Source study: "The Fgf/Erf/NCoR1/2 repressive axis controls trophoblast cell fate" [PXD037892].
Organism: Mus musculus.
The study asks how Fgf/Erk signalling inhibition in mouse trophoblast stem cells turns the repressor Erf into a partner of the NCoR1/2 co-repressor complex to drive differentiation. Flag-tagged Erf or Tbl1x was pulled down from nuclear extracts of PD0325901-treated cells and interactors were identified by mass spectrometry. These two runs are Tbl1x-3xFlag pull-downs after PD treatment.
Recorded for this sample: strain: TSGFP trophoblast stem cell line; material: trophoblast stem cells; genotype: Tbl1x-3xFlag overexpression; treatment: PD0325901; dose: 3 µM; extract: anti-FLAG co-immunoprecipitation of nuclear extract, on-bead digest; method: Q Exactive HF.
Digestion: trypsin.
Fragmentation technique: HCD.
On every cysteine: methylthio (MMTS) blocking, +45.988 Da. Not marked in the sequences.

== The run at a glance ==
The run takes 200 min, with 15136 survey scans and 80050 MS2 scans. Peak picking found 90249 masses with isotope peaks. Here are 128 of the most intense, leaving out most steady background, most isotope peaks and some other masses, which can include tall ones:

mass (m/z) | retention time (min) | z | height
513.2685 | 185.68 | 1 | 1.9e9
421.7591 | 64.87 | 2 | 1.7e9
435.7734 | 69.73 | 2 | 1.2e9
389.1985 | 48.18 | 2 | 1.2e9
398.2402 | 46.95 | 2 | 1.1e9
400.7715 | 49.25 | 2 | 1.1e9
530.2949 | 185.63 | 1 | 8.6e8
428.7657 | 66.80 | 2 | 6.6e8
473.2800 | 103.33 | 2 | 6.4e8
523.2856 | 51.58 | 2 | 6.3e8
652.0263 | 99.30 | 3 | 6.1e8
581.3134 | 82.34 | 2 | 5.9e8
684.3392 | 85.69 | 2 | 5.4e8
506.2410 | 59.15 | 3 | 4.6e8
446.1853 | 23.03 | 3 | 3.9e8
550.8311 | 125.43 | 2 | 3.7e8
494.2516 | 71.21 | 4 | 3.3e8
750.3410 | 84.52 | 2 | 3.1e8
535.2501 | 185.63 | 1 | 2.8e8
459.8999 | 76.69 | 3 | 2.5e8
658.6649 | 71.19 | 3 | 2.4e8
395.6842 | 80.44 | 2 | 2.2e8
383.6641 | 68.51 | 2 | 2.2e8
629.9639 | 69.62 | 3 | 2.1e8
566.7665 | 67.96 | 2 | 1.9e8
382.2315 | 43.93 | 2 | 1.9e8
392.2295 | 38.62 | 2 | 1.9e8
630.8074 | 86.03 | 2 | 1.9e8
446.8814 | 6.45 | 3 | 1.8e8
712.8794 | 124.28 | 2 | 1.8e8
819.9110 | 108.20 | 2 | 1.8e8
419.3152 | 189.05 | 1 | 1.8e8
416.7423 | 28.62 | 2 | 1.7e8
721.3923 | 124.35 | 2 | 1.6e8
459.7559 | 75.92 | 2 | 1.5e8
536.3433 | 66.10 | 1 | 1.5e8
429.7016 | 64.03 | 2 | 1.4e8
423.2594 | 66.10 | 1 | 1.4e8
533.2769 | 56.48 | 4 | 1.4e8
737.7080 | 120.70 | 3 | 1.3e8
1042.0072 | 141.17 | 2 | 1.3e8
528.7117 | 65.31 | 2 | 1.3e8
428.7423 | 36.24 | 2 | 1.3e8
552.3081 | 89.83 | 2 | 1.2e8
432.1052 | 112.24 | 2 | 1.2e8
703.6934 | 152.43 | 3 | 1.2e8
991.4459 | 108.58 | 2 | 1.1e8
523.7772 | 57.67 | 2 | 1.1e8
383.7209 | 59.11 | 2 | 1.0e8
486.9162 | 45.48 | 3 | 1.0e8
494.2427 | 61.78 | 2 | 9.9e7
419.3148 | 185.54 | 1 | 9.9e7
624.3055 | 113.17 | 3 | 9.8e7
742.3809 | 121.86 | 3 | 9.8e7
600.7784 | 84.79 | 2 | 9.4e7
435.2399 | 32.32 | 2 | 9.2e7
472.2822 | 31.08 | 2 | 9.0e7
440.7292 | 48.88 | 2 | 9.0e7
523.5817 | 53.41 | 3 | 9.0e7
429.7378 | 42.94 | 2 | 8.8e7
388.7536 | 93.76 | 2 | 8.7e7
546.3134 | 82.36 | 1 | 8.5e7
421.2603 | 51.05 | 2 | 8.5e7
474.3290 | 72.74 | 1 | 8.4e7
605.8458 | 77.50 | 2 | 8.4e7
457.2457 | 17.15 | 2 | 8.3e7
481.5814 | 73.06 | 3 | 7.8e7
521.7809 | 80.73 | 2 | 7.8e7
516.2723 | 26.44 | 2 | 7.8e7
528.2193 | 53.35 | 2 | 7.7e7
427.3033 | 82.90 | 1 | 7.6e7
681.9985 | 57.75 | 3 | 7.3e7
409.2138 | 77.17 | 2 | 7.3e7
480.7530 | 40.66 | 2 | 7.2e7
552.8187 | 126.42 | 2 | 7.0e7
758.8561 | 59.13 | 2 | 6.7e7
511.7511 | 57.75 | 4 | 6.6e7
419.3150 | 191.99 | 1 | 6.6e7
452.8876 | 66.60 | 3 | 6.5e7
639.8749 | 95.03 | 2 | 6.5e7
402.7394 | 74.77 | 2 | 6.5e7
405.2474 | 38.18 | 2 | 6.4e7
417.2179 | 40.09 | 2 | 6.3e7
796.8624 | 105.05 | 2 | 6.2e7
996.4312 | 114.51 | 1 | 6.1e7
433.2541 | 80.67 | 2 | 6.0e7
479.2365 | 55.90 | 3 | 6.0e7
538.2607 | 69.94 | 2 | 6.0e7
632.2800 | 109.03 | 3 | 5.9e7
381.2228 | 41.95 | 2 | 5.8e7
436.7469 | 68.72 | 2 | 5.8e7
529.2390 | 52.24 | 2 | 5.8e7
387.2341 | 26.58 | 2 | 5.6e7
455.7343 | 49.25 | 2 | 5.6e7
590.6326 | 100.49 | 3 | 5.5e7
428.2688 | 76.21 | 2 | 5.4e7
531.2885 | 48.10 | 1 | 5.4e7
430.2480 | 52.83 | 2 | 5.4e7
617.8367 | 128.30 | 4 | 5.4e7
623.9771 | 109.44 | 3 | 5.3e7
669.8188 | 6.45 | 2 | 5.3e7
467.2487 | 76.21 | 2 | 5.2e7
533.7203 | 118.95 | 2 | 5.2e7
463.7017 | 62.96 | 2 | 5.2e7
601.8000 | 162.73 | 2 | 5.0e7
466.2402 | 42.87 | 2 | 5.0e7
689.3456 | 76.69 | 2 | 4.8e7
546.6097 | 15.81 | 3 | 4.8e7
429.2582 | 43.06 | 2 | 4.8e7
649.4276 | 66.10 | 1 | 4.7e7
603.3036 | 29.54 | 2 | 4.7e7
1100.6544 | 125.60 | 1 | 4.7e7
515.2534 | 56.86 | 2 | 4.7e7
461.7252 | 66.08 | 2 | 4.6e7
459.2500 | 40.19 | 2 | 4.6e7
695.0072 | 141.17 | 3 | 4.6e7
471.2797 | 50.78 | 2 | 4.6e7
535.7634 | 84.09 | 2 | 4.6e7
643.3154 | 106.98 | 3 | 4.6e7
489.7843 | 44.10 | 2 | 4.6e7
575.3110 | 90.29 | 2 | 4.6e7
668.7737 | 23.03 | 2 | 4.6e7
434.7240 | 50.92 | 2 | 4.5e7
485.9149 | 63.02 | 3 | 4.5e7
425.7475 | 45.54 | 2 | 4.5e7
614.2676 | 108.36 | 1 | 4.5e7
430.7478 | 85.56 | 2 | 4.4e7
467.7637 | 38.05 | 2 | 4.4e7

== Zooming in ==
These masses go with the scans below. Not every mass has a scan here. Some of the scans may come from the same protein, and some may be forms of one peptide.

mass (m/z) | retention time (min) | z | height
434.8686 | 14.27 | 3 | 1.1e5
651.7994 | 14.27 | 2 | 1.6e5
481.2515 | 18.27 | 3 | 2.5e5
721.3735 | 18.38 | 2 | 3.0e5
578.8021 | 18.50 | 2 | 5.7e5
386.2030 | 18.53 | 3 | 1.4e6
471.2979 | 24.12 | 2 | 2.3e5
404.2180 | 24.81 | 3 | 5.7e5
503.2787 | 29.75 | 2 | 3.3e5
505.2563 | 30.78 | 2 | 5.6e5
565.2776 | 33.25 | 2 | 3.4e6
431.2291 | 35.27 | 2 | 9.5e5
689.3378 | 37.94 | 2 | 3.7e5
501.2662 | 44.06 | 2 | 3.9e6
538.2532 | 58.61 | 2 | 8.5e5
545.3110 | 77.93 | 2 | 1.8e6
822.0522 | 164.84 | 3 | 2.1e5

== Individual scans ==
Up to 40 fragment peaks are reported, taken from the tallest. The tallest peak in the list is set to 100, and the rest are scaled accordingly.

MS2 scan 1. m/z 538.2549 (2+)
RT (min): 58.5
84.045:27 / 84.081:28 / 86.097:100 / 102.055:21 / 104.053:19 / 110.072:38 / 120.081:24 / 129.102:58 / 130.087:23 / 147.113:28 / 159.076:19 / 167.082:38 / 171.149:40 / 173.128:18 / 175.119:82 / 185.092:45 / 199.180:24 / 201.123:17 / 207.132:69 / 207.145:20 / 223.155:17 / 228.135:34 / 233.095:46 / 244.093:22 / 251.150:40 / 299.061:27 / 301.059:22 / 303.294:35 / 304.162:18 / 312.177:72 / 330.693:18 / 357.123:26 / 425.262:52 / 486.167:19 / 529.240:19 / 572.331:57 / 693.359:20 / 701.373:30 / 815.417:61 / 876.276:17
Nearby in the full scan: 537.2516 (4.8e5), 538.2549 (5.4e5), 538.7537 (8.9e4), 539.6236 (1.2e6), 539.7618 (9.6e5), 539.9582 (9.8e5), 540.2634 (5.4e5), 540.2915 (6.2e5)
Hits:
  EMNEFIHR | near certain, 99%
Source protein: Arginine/serine-rich protein PNISR (Pnisr, A2AJT4)
Peak labels:
84.045  Imm-E-H2O
86.097  Imm-L/I
102.055  a1
104.053  Imm-M
110.072  Imm-H
120.081  Imm-F
175.119  y1
223.155  int IH-CO
233.095  a2
244.093  int NE
251.150  int IH
312.177  y2
357.123  b3-H2O
425.262  y3
486.167  b4-H2O
572.331  y4
701.373  y5
815.417  y6

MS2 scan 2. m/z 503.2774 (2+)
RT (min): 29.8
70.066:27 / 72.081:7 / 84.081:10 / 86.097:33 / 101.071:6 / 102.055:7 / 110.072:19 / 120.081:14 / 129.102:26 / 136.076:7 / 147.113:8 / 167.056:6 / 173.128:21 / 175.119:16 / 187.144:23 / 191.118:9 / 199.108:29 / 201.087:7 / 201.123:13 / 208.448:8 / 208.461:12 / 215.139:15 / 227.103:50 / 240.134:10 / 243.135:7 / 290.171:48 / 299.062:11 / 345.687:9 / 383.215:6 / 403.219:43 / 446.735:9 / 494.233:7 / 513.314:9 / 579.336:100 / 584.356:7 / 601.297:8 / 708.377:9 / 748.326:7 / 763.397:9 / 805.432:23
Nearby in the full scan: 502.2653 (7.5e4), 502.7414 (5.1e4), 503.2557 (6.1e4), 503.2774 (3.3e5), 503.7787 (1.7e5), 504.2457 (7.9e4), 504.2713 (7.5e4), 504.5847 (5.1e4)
Hits:
  LSPEPVAHR | near certain, 99%
Source protein: Smad nuclear-interacting protein 1 (Snip1, Q8BIZ6)
Peak labels:
70.066  Imm-P
72.081  Imm-V
86.097  Imm-L/I
102.055  Imm-E
110.072  Imm-H
173.128  a2
175.119  y1
199.108  int PE-CO
201.123  b2
227.103  int PE
290.171  y5²⁺
345.687  y6-H2O²⁺
383.215  y3
403.219  y7²⁺
446.735  y8²⁺
579.336  y5
708.377  y6
805.432  y7

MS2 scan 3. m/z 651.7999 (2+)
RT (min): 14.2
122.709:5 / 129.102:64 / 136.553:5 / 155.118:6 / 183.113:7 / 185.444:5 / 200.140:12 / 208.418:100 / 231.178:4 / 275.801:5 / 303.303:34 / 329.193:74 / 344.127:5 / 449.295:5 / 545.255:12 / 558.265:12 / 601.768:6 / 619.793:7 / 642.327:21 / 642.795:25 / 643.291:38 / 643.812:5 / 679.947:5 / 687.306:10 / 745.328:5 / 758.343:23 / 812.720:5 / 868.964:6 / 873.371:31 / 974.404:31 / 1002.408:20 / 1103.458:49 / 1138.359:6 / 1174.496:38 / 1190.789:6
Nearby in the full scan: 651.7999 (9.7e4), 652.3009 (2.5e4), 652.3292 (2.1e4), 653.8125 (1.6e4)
Hits:
  KATEDAEGGDGPR | near certain, 99%
Source protein: Arginine/serine-rich protein PNISR (Pnisr, A2AJT4)
Peak labels:
183.113  b2-NH3
200.140  b2
329.193  y3
545.255  b5
558.265  y6
642.795  precursor-H2O²⁺
643.291  precursor-NH3²⁺
687.306  y7
745.328  b7
758.343  y8
873.371  y9
974.404  b10
1002.408  y10
1103.458  y11
1174.496  y12

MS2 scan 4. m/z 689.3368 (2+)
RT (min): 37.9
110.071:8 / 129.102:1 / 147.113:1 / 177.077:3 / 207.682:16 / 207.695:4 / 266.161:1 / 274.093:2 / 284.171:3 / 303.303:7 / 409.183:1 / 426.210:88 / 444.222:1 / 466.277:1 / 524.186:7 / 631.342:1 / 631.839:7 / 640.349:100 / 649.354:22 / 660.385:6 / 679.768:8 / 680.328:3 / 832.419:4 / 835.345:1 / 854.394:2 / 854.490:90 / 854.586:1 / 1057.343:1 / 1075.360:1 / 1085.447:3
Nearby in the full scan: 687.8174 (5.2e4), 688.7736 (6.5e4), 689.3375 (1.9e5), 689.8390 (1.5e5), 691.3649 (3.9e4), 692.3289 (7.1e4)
Hits: no reliable match

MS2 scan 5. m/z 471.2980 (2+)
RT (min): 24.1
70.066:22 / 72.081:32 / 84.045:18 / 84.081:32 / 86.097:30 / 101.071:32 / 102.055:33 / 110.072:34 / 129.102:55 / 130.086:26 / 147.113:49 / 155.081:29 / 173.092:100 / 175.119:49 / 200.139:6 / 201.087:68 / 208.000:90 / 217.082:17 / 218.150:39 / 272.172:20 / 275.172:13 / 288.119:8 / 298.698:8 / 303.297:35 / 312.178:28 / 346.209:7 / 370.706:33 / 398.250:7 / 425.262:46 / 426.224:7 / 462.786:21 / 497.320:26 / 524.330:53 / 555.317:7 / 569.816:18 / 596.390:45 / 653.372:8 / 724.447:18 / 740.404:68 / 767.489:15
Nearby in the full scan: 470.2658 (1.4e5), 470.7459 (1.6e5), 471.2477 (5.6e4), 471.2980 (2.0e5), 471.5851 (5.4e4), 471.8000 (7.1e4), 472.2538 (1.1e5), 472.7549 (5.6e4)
Hits:
  RLQVVQAK | near certain, 99%
Source protein: KAT8 regulatory NSL complex subunit 1 (Kansl1, Q80TG1)
Peak labels:
72.081  Imm-V
84.045  Imm-Q-NH3
84.081  Imm-K-NH3
86.097  Imm-L/I
101.071  Imm-Q
129.102  y1-H2O
130.086  y1-NH3
147.113  y1
200.139  y2-H2O
218.150  y2
298.698  b5²⁺
346.209  y3
398.250  b3
462.786  precursor-NH3²⁺
497.320  b4
596.390  b5
724.447  b6
Probably co-isolated: AESEVLHR/2 at m/z 470.75, with y1 175.119, b2 201.087, b3 288.119, y2 312.178, y3 425.262, y4 524.330, y5 653.372, y6 740.404

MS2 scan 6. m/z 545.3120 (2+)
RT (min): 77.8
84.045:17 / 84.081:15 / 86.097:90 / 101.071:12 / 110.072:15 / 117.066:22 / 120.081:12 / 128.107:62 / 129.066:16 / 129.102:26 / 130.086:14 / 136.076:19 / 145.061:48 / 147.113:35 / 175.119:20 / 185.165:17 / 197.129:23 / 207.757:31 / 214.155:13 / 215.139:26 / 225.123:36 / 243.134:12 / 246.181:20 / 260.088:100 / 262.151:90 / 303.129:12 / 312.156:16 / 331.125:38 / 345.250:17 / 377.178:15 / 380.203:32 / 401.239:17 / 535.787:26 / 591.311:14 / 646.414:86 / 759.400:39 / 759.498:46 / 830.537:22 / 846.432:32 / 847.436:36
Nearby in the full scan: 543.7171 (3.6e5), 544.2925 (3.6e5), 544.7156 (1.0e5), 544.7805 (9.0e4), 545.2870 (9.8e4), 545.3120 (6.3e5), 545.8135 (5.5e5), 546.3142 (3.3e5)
Hits:
  SGDALTTVVVK | near certain, 99%
Source protein: Smad nuclear-interacting protein 1 (Snip1, Q8BIZ6)
Peak labels:
84.081  Imm-K-NH3
86.097  Imm-L/I
117.066  a2
129.102  y1-H2O
130.086  y1-NH3
145.061  b2
147.113  y1
197.129  int LT-H2O
215.139  int LT
246.181  y2
260.088  b3
303.129  a4
331.125  b4
345.250  y3
401.239  int TTVV
646.414  y6
759.498  y7
830.537  y8

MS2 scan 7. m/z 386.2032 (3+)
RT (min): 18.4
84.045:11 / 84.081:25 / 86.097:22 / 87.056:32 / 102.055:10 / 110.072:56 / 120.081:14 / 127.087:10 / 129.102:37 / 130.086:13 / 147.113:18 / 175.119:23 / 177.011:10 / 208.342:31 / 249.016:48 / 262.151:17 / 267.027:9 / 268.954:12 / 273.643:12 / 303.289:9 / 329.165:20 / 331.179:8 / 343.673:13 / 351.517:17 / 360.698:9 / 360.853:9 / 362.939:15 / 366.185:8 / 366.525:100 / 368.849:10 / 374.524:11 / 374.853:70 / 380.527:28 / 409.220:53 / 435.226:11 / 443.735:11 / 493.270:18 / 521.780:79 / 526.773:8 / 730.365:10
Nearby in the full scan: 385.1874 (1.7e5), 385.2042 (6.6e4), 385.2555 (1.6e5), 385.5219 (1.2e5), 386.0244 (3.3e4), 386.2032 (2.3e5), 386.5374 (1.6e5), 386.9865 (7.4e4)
Hits:
  NGVRPSHFSR | near certain, 99%
Source protein: Small ribosomal subunit protein eS19 (Rps19, Q9CZX8)
Peak labels:
87.056  a1
110.072  Imm-H
120.081  Imm-F
175.119  y1
262.151  y2
273.643  y4²⁺
366.185  b7-NH3²⁺
380.527  precursor-NH3³⁺
409.220  y3
435.226  y7-NH3²⁺
443.735  y7²⁺
493.270  y8²⁺
521.780  y9²⁺
730.365  y6

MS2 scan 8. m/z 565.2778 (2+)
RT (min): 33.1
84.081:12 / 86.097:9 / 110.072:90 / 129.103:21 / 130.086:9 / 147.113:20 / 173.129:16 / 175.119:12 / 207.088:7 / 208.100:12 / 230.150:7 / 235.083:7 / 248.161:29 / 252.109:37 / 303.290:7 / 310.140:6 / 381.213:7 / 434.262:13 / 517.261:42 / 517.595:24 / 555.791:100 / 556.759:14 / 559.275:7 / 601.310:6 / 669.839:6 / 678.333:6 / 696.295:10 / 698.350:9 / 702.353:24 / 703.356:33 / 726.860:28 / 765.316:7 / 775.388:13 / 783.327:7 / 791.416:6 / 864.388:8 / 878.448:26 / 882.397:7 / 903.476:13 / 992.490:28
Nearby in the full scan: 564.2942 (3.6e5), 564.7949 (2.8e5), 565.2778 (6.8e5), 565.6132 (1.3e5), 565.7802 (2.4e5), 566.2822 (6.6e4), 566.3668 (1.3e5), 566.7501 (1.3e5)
Hits:
  HNSIEDSVTK | near certain, 99%
Source protein: Cyclin-T1 (Ccnt1, Q9QWV9)
Peak labels:
84.081  Imm-K-NH3
86.097  Imm-L/I
110.072  Imm-H
129.103  y1-H2O
130.086  y1-NH3
147.113  y1
230.150  y2-H2O
235.083  b2-NH3
248.161  y2
252.109  b2
434.262  y4
556.759  precursor-NH3²⁺
678.333  y6
696.295  b6
765.316  b7-H2O
783.327  b7
791.416  y7
864.388  b8-H2O
878.448  y8
882.397  b8
992.490  y9

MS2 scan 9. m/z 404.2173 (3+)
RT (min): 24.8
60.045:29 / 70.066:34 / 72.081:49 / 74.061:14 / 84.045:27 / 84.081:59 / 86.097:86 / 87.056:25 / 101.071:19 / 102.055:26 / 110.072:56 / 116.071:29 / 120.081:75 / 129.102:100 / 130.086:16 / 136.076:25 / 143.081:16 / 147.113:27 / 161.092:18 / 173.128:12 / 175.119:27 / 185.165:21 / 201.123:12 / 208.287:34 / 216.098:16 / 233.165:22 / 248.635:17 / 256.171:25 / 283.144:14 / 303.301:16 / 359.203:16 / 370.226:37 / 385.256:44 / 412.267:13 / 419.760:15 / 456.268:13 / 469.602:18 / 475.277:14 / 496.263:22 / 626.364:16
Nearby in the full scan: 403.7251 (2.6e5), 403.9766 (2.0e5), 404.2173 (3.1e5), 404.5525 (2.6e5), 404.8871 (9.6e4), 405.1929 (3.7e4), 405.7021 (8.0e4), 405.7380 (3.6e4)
Hits:
  NEEVIDVHKK | near certain, 99%
Source protein: Nucleolar MIF4G domain-containing protein 1 (Nom1, Q3UFM5)
Peak labels:
72.081  Imm-V
74.061  y1²⁺
84.045  Imm-E-H2O
84.081  Imm-K-NH3
86.097  Imm-L/I
87.056  a1
102.055  Imm-E
110.072  Imm-H
129.102  y1-H2O
130.086  y1-NH3
147.113  y1
216.098  a2
256.171  y4²⁺
370.226  y6²⁺
412.267  y3
419.760  y7²⁺
475.277  y8-H2O²⁺
626.364  y5

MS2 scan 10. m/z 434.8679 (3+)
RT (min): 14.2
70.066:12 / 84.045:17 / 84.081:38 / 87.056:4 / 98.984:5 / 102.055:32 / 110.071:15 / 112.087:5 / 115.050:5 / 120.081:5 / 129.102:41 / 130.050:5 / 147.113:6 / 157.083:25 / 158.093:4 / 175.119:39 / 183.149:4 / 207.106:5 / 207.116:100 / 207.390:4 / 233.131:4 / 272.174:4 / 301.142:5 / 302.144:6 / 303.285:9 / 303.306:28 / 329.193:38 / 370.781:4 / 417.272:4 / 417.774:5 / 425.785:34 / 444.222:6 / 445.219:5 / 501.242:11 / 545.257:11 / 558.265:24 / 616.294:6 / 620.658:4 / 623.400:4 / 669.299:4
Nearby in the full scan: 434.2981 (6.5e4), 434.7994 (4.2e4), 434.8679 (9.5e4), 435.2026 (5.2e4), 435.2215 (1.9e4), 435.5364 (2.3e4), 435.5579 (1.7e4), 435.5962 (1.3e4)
Same neutral mass as scan 3, at another charge and at about the same time. The peaks in common include scan 3's b5, y3 and y6.
Hits:
  KATEDAEGGDGPR | near certain, 99%
Source protein: Arginine/serine-rich protein PNISR (Pnisr, A2AJT4)
Peak labels:
70.066  Imm-P
84.045  Imm-E-H2O
84.081  Imm-K-NH3
102.055  Imm-E
112.087  Imm-R-NH3
158.093  y1-NH3
175.119  y1
207.106  b4-NH3²⁺
272.174  y2
329.193  y3
444.222  y4
501.242  y5
545.257  b5
558.265  y6
616.294  b6
669.299  y7-H2O

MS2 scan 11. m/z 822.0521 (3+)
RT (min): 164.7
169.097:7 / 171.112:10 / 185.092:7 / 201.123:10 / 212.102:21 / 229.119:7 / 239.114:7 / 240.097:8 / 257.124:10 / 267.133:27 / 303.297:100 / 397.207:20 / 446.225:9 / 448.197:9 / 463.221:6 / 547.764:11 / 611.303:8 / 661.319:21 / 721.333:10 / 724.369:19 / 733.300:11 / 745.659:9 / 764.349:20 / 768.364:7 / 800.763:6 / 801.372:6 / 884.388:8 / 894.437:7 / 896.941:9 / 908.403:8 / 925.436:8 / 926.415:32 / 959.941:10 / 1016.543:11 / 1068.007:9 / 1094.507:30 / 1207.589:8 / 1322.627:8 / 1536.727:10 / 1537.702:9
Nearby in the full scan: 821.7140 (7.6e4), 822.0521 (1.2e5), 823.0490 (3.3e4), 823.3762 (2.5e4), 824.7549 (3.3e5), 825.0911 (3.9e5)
Hits:
  LSEPNMASISGQ(deam)LEELYMAHSR | long shot, 35%
  LSEPN(deam)MASISGQLEELYMAHSR | long shot, 15%
  something else | toss-up, 50%
Same sequence; the site is what is uncertain.
Source protein: Nucleolar MIF4G domain-containing protein 1 (Nom1, Q3UFM5), if the peptide is right
Peak labels (top candidate):
201.123  b2
764.349  y6
896.941  y16²⁺
925.436  b9-H2O
926.415  b9-NH3
1068.007  y19²⁺

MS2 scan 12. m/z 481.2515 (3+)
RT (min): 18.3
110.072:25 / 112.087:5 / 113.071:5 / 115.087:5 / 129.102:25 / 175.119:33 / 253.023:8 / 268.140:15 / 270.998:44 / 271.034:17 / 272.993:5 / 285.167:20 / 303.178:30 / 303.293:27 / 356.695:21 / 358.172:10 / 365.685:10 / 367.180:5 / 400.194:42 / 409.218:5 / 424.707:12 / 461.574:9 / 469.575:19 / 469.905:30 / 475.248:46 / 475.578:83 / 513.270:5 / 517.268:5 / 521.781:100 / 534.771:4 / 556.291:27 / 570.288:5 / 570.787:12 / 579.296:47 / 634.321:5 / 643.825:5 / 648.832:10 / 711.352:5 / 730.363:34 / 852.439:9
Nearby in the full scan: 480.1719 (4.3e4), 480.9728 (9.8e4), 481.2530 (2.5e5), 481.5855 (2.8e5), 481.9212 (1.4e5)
Relative to scan 7, this peptide measures about 285.14 Da heavier. Recurring here: that scan's y1, y3, y6 and y9²⁺.
Hits:
  QRN(deam)GVRPSHFSR | near certain, 99%
Source protein: Small ribosomal subunit protein eS19 (Rps19, Q9CZX8)
Peak labels:
110.072  Imm-H
112.087  Imm-R-NH3
175.119  y1
268.140  b2-NH3
285.167  b2
356.695  b6²⁺
365.685  y6²⁺
400.194  b3
409.218  y3
475.248  precursor-H2O³⁺
475.578  precursor-NH3³⁺
513.270  y9-NH3²⁺
517.268  b9²⁺
521.781  y9²⁺
570.288  y10-H2O²⁺
579.296  y10²⁺
634.321  b11²⁺
648.832  y11-NH3²⁺
730.363  y6

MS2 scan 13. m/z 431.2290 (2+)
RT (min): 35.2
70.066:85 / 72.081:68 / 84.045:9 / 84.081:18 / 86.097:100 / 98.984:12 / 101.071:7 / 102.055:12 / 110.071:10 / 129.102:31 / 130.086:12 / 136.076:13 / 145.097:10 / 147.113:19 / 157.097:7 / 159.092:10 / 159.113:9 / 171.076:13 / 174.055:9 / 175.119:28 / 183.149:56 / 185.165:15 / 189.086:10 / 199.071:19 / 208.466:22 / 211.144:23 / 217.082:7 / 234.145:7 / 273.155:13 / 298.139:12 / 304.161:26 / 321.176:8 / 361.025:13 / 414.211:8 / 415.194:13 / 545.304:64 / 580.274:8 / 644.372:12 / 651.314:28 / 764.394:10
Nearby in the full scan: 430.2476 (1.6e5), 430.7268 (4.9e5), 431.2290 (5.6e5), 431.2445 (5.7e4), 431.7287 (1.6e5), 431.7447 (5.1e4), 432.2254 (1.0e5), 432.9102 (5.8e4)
Hits:
  PLAGMASSK | near certain, 99%
Source protein: Nucleolar MIF4G domain-containing protein 1 (Nom1, Q3UFM5)
Peak labels:
70.066  Imm-P
84.081  Imm-K-NH3
86.097  Imm-L/I
129.102  y1-H2O
130.086  y1-NH3
147.113  y1
183.149  a2
211.144  b2
234.145  y2
321.176  y3
580.274  y6
651.314  y7
764.394  y8

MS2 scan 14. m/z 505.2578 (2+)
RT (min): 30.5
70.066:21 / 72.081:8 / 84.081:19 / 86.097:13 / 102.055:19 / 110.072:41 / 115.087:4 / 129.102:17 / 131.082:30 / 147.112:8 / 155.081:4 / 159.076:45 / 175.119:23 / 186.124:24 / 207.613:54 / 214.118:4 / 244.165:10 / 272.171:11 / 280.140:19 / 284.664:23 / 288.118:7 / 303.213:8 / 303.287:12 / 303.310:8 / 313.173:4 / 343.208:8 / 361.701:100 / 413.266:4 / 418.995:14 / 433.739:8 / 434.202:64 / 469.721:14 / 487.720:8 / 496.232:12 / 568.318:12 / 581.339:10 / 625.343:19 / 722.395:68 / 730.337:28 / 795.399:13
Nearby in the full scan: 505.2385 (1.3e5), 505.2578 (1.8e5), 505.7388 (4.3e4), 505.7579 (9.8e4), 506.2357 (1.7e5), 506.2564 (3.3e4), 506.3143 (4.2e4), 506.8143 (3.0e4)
Hits:
  SAEPGPQAPR | near certain, 99%
Source protein: E3 SUMO-protein ligase PIAS4 (Pias4, Q9JM05)
Peak labels:
70.066  Imm-P
102.055  Imm-E
131.082  a2
155.081  int PG
159.076  b2
175.119  y1
272.171  y2
284.664  y5²⁺
288.118  b3
313.173  y6²⁺
343.208  y3
361.701  y7²⁺
568.318  y5
625.343  y6
722.395  y7

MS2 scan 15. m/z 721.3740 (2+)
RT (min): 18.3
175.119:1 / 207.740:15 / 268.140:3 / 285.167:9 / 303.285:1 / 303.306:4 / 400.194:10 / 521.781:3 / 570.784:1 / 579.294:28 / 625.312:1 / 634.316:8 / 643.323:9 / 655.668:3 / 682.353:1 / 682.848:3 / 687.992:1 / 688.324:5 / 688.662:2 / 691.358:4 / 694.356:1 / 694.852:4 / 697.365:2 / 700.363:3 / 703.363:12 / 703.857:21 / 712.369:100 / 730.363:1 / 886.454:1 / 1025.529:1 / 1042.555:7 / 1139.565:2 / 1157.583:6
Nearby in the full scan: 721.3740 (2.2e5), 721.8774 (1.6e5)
The same neutral mass as scan 12, at another charge and at about the same time. Recurring here: that scan's b2, b3, b11²⁺, y1, y6, y9²⁺ and y10²⁺.
Hits:
  QRN(deam)GVRPSHFSR | very likely, 85%
  something else | long shot, 15%
Source protein: Small ribosomal subunit protein eS19 (Rps19, Q9CZX8)
Peak labels:
175.119  y1
268.140  b2-NH3
285.167  b2
400.194  b3
521.781  y9²⁺
570.784  y10-NH3²⁺
579.294  y10²⁺
625.312  b11-H2O²⁺
634.316  b11²⁺
712.369  precursor-H2O²⁺
730.363  y6
1025.529  y9-NH3
1042.555  y9
1139.565  y10-H2O
1157.583  y10

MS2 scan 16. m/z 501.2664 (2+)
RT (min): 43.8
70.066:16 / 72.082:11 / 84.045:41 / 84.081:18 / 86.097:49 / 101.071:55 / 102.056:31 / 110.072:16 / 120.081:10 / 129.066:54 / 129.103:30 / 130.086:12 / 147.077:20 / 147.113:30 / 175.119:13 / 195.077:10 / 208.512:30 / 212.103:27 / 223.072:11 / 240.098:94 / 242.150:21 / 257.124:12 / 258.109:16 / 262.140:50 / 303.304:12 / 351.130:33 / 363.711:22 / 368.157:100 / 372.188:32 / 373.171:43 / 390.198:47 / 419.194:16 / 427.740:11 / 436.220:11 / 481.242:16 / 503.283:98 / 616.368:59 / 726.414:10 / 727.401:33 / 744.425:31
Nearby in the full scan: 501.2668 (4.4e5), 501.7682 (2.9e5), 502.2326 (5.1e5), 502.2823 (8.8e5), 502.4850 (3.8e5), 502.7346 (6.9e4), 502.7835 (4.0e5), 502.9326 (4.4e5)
Hits:
  EQQLLQDK | near certain, 99%
Source protein: Arginine/serine-rich protein PNISR (Pnisr, A2AJT4)
Peak labels:
84.045  Imm-E-H2O
84.081  Imm-K-NH3
86.097  Imm-L/I
101.071  Imm-Q
102.056  a1
129.103  y1-H2O
130.086  y1-NH3
147.113  y1
240.098  b2-H2O
242.150  int QL
257.124  int QQ
258.109  b2
262.140  y2
363.711  y6-H2O²⁺
368.157  b3-H2O
372.188  y3-H2O
373.171  y3-NH3
390.198  y3
427.740  y7-H2O²⁺
481.242  b4-H2O
503.283  y4
616.368  y5
726.414  y6-H2O
727.401  y6-NH3
744.425  y6

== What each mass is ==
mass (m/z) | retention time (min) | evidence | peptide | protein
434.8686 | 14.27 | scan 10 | KATEDAEGGDGPR | Pnisr
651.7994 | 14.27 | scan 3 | KATEDAEGGDGPR | Pnisr
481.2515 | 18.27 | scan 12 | QRN(deam)GVRPSHFSR | Rps19
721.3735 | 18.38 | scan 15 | QRN(deam)GVRPSHFSR | Rps19
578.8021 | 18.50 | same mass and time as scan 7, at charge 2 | NGVRPSHFSR | Rps19
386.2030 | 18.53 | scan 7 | NGVRPSHFSR | Rps19
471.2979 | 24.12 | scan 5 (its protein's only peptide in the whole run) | RLQVVQAK | Kansl1 (rests on one peptide)
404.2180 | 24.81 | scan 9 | NEEVIDVHKK | Nom1
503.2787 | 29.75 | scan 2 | LSPEPVAHR | Snip1
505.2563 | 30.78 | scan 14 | SAEPGPQAPR | Pias4
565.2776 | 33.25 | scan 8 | HNSIEDSVTK | Ccnt1
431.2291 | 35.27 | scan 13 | PLAGMASSK | Nom1
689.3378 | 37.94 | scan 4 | unknown | -
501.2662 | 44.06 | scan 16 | EQQLLQDK | Pnisr
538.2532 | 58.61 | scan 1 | EMNEFIHR | Pnisr
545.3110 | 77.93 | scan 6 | SGDALTTVVVK | Snip1
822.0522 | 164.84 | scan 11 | LSEPNMASISGQ(deam)LEELYMAHSR (only a guess) | Nom1, if the peptide is right

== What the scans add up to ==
- Scans 1, 3, 10 and 16: 3 peptides of Arginine/serine-rich protein PNISR (Pnisr, A2AJT4). These scans cover residues 269-281, 432-439 and 454-461 of its 805 residues.
- Scans 2 and 6: 2 peptides of Smad nuclear-interacting protein 1 (Snip1, Q8BIZ6). These scans cover residues 18-28 and 32-40 of its 383 residues.
- Scans 7, 12 and 15: 2 peptides of Small ribosomal subunit protein eS19 (Rps19, Q9CZX8). These scans cover residues 83-94 of its 145 residues.
- Scans 9 and 13: 2 peptides of Nucleolar MIF4G domain-containing protein 1 (Nom1, Q3UFM5). These scans cover residues 340-349 and 627-635 of its 854 residues. Scan 11 may belong here too.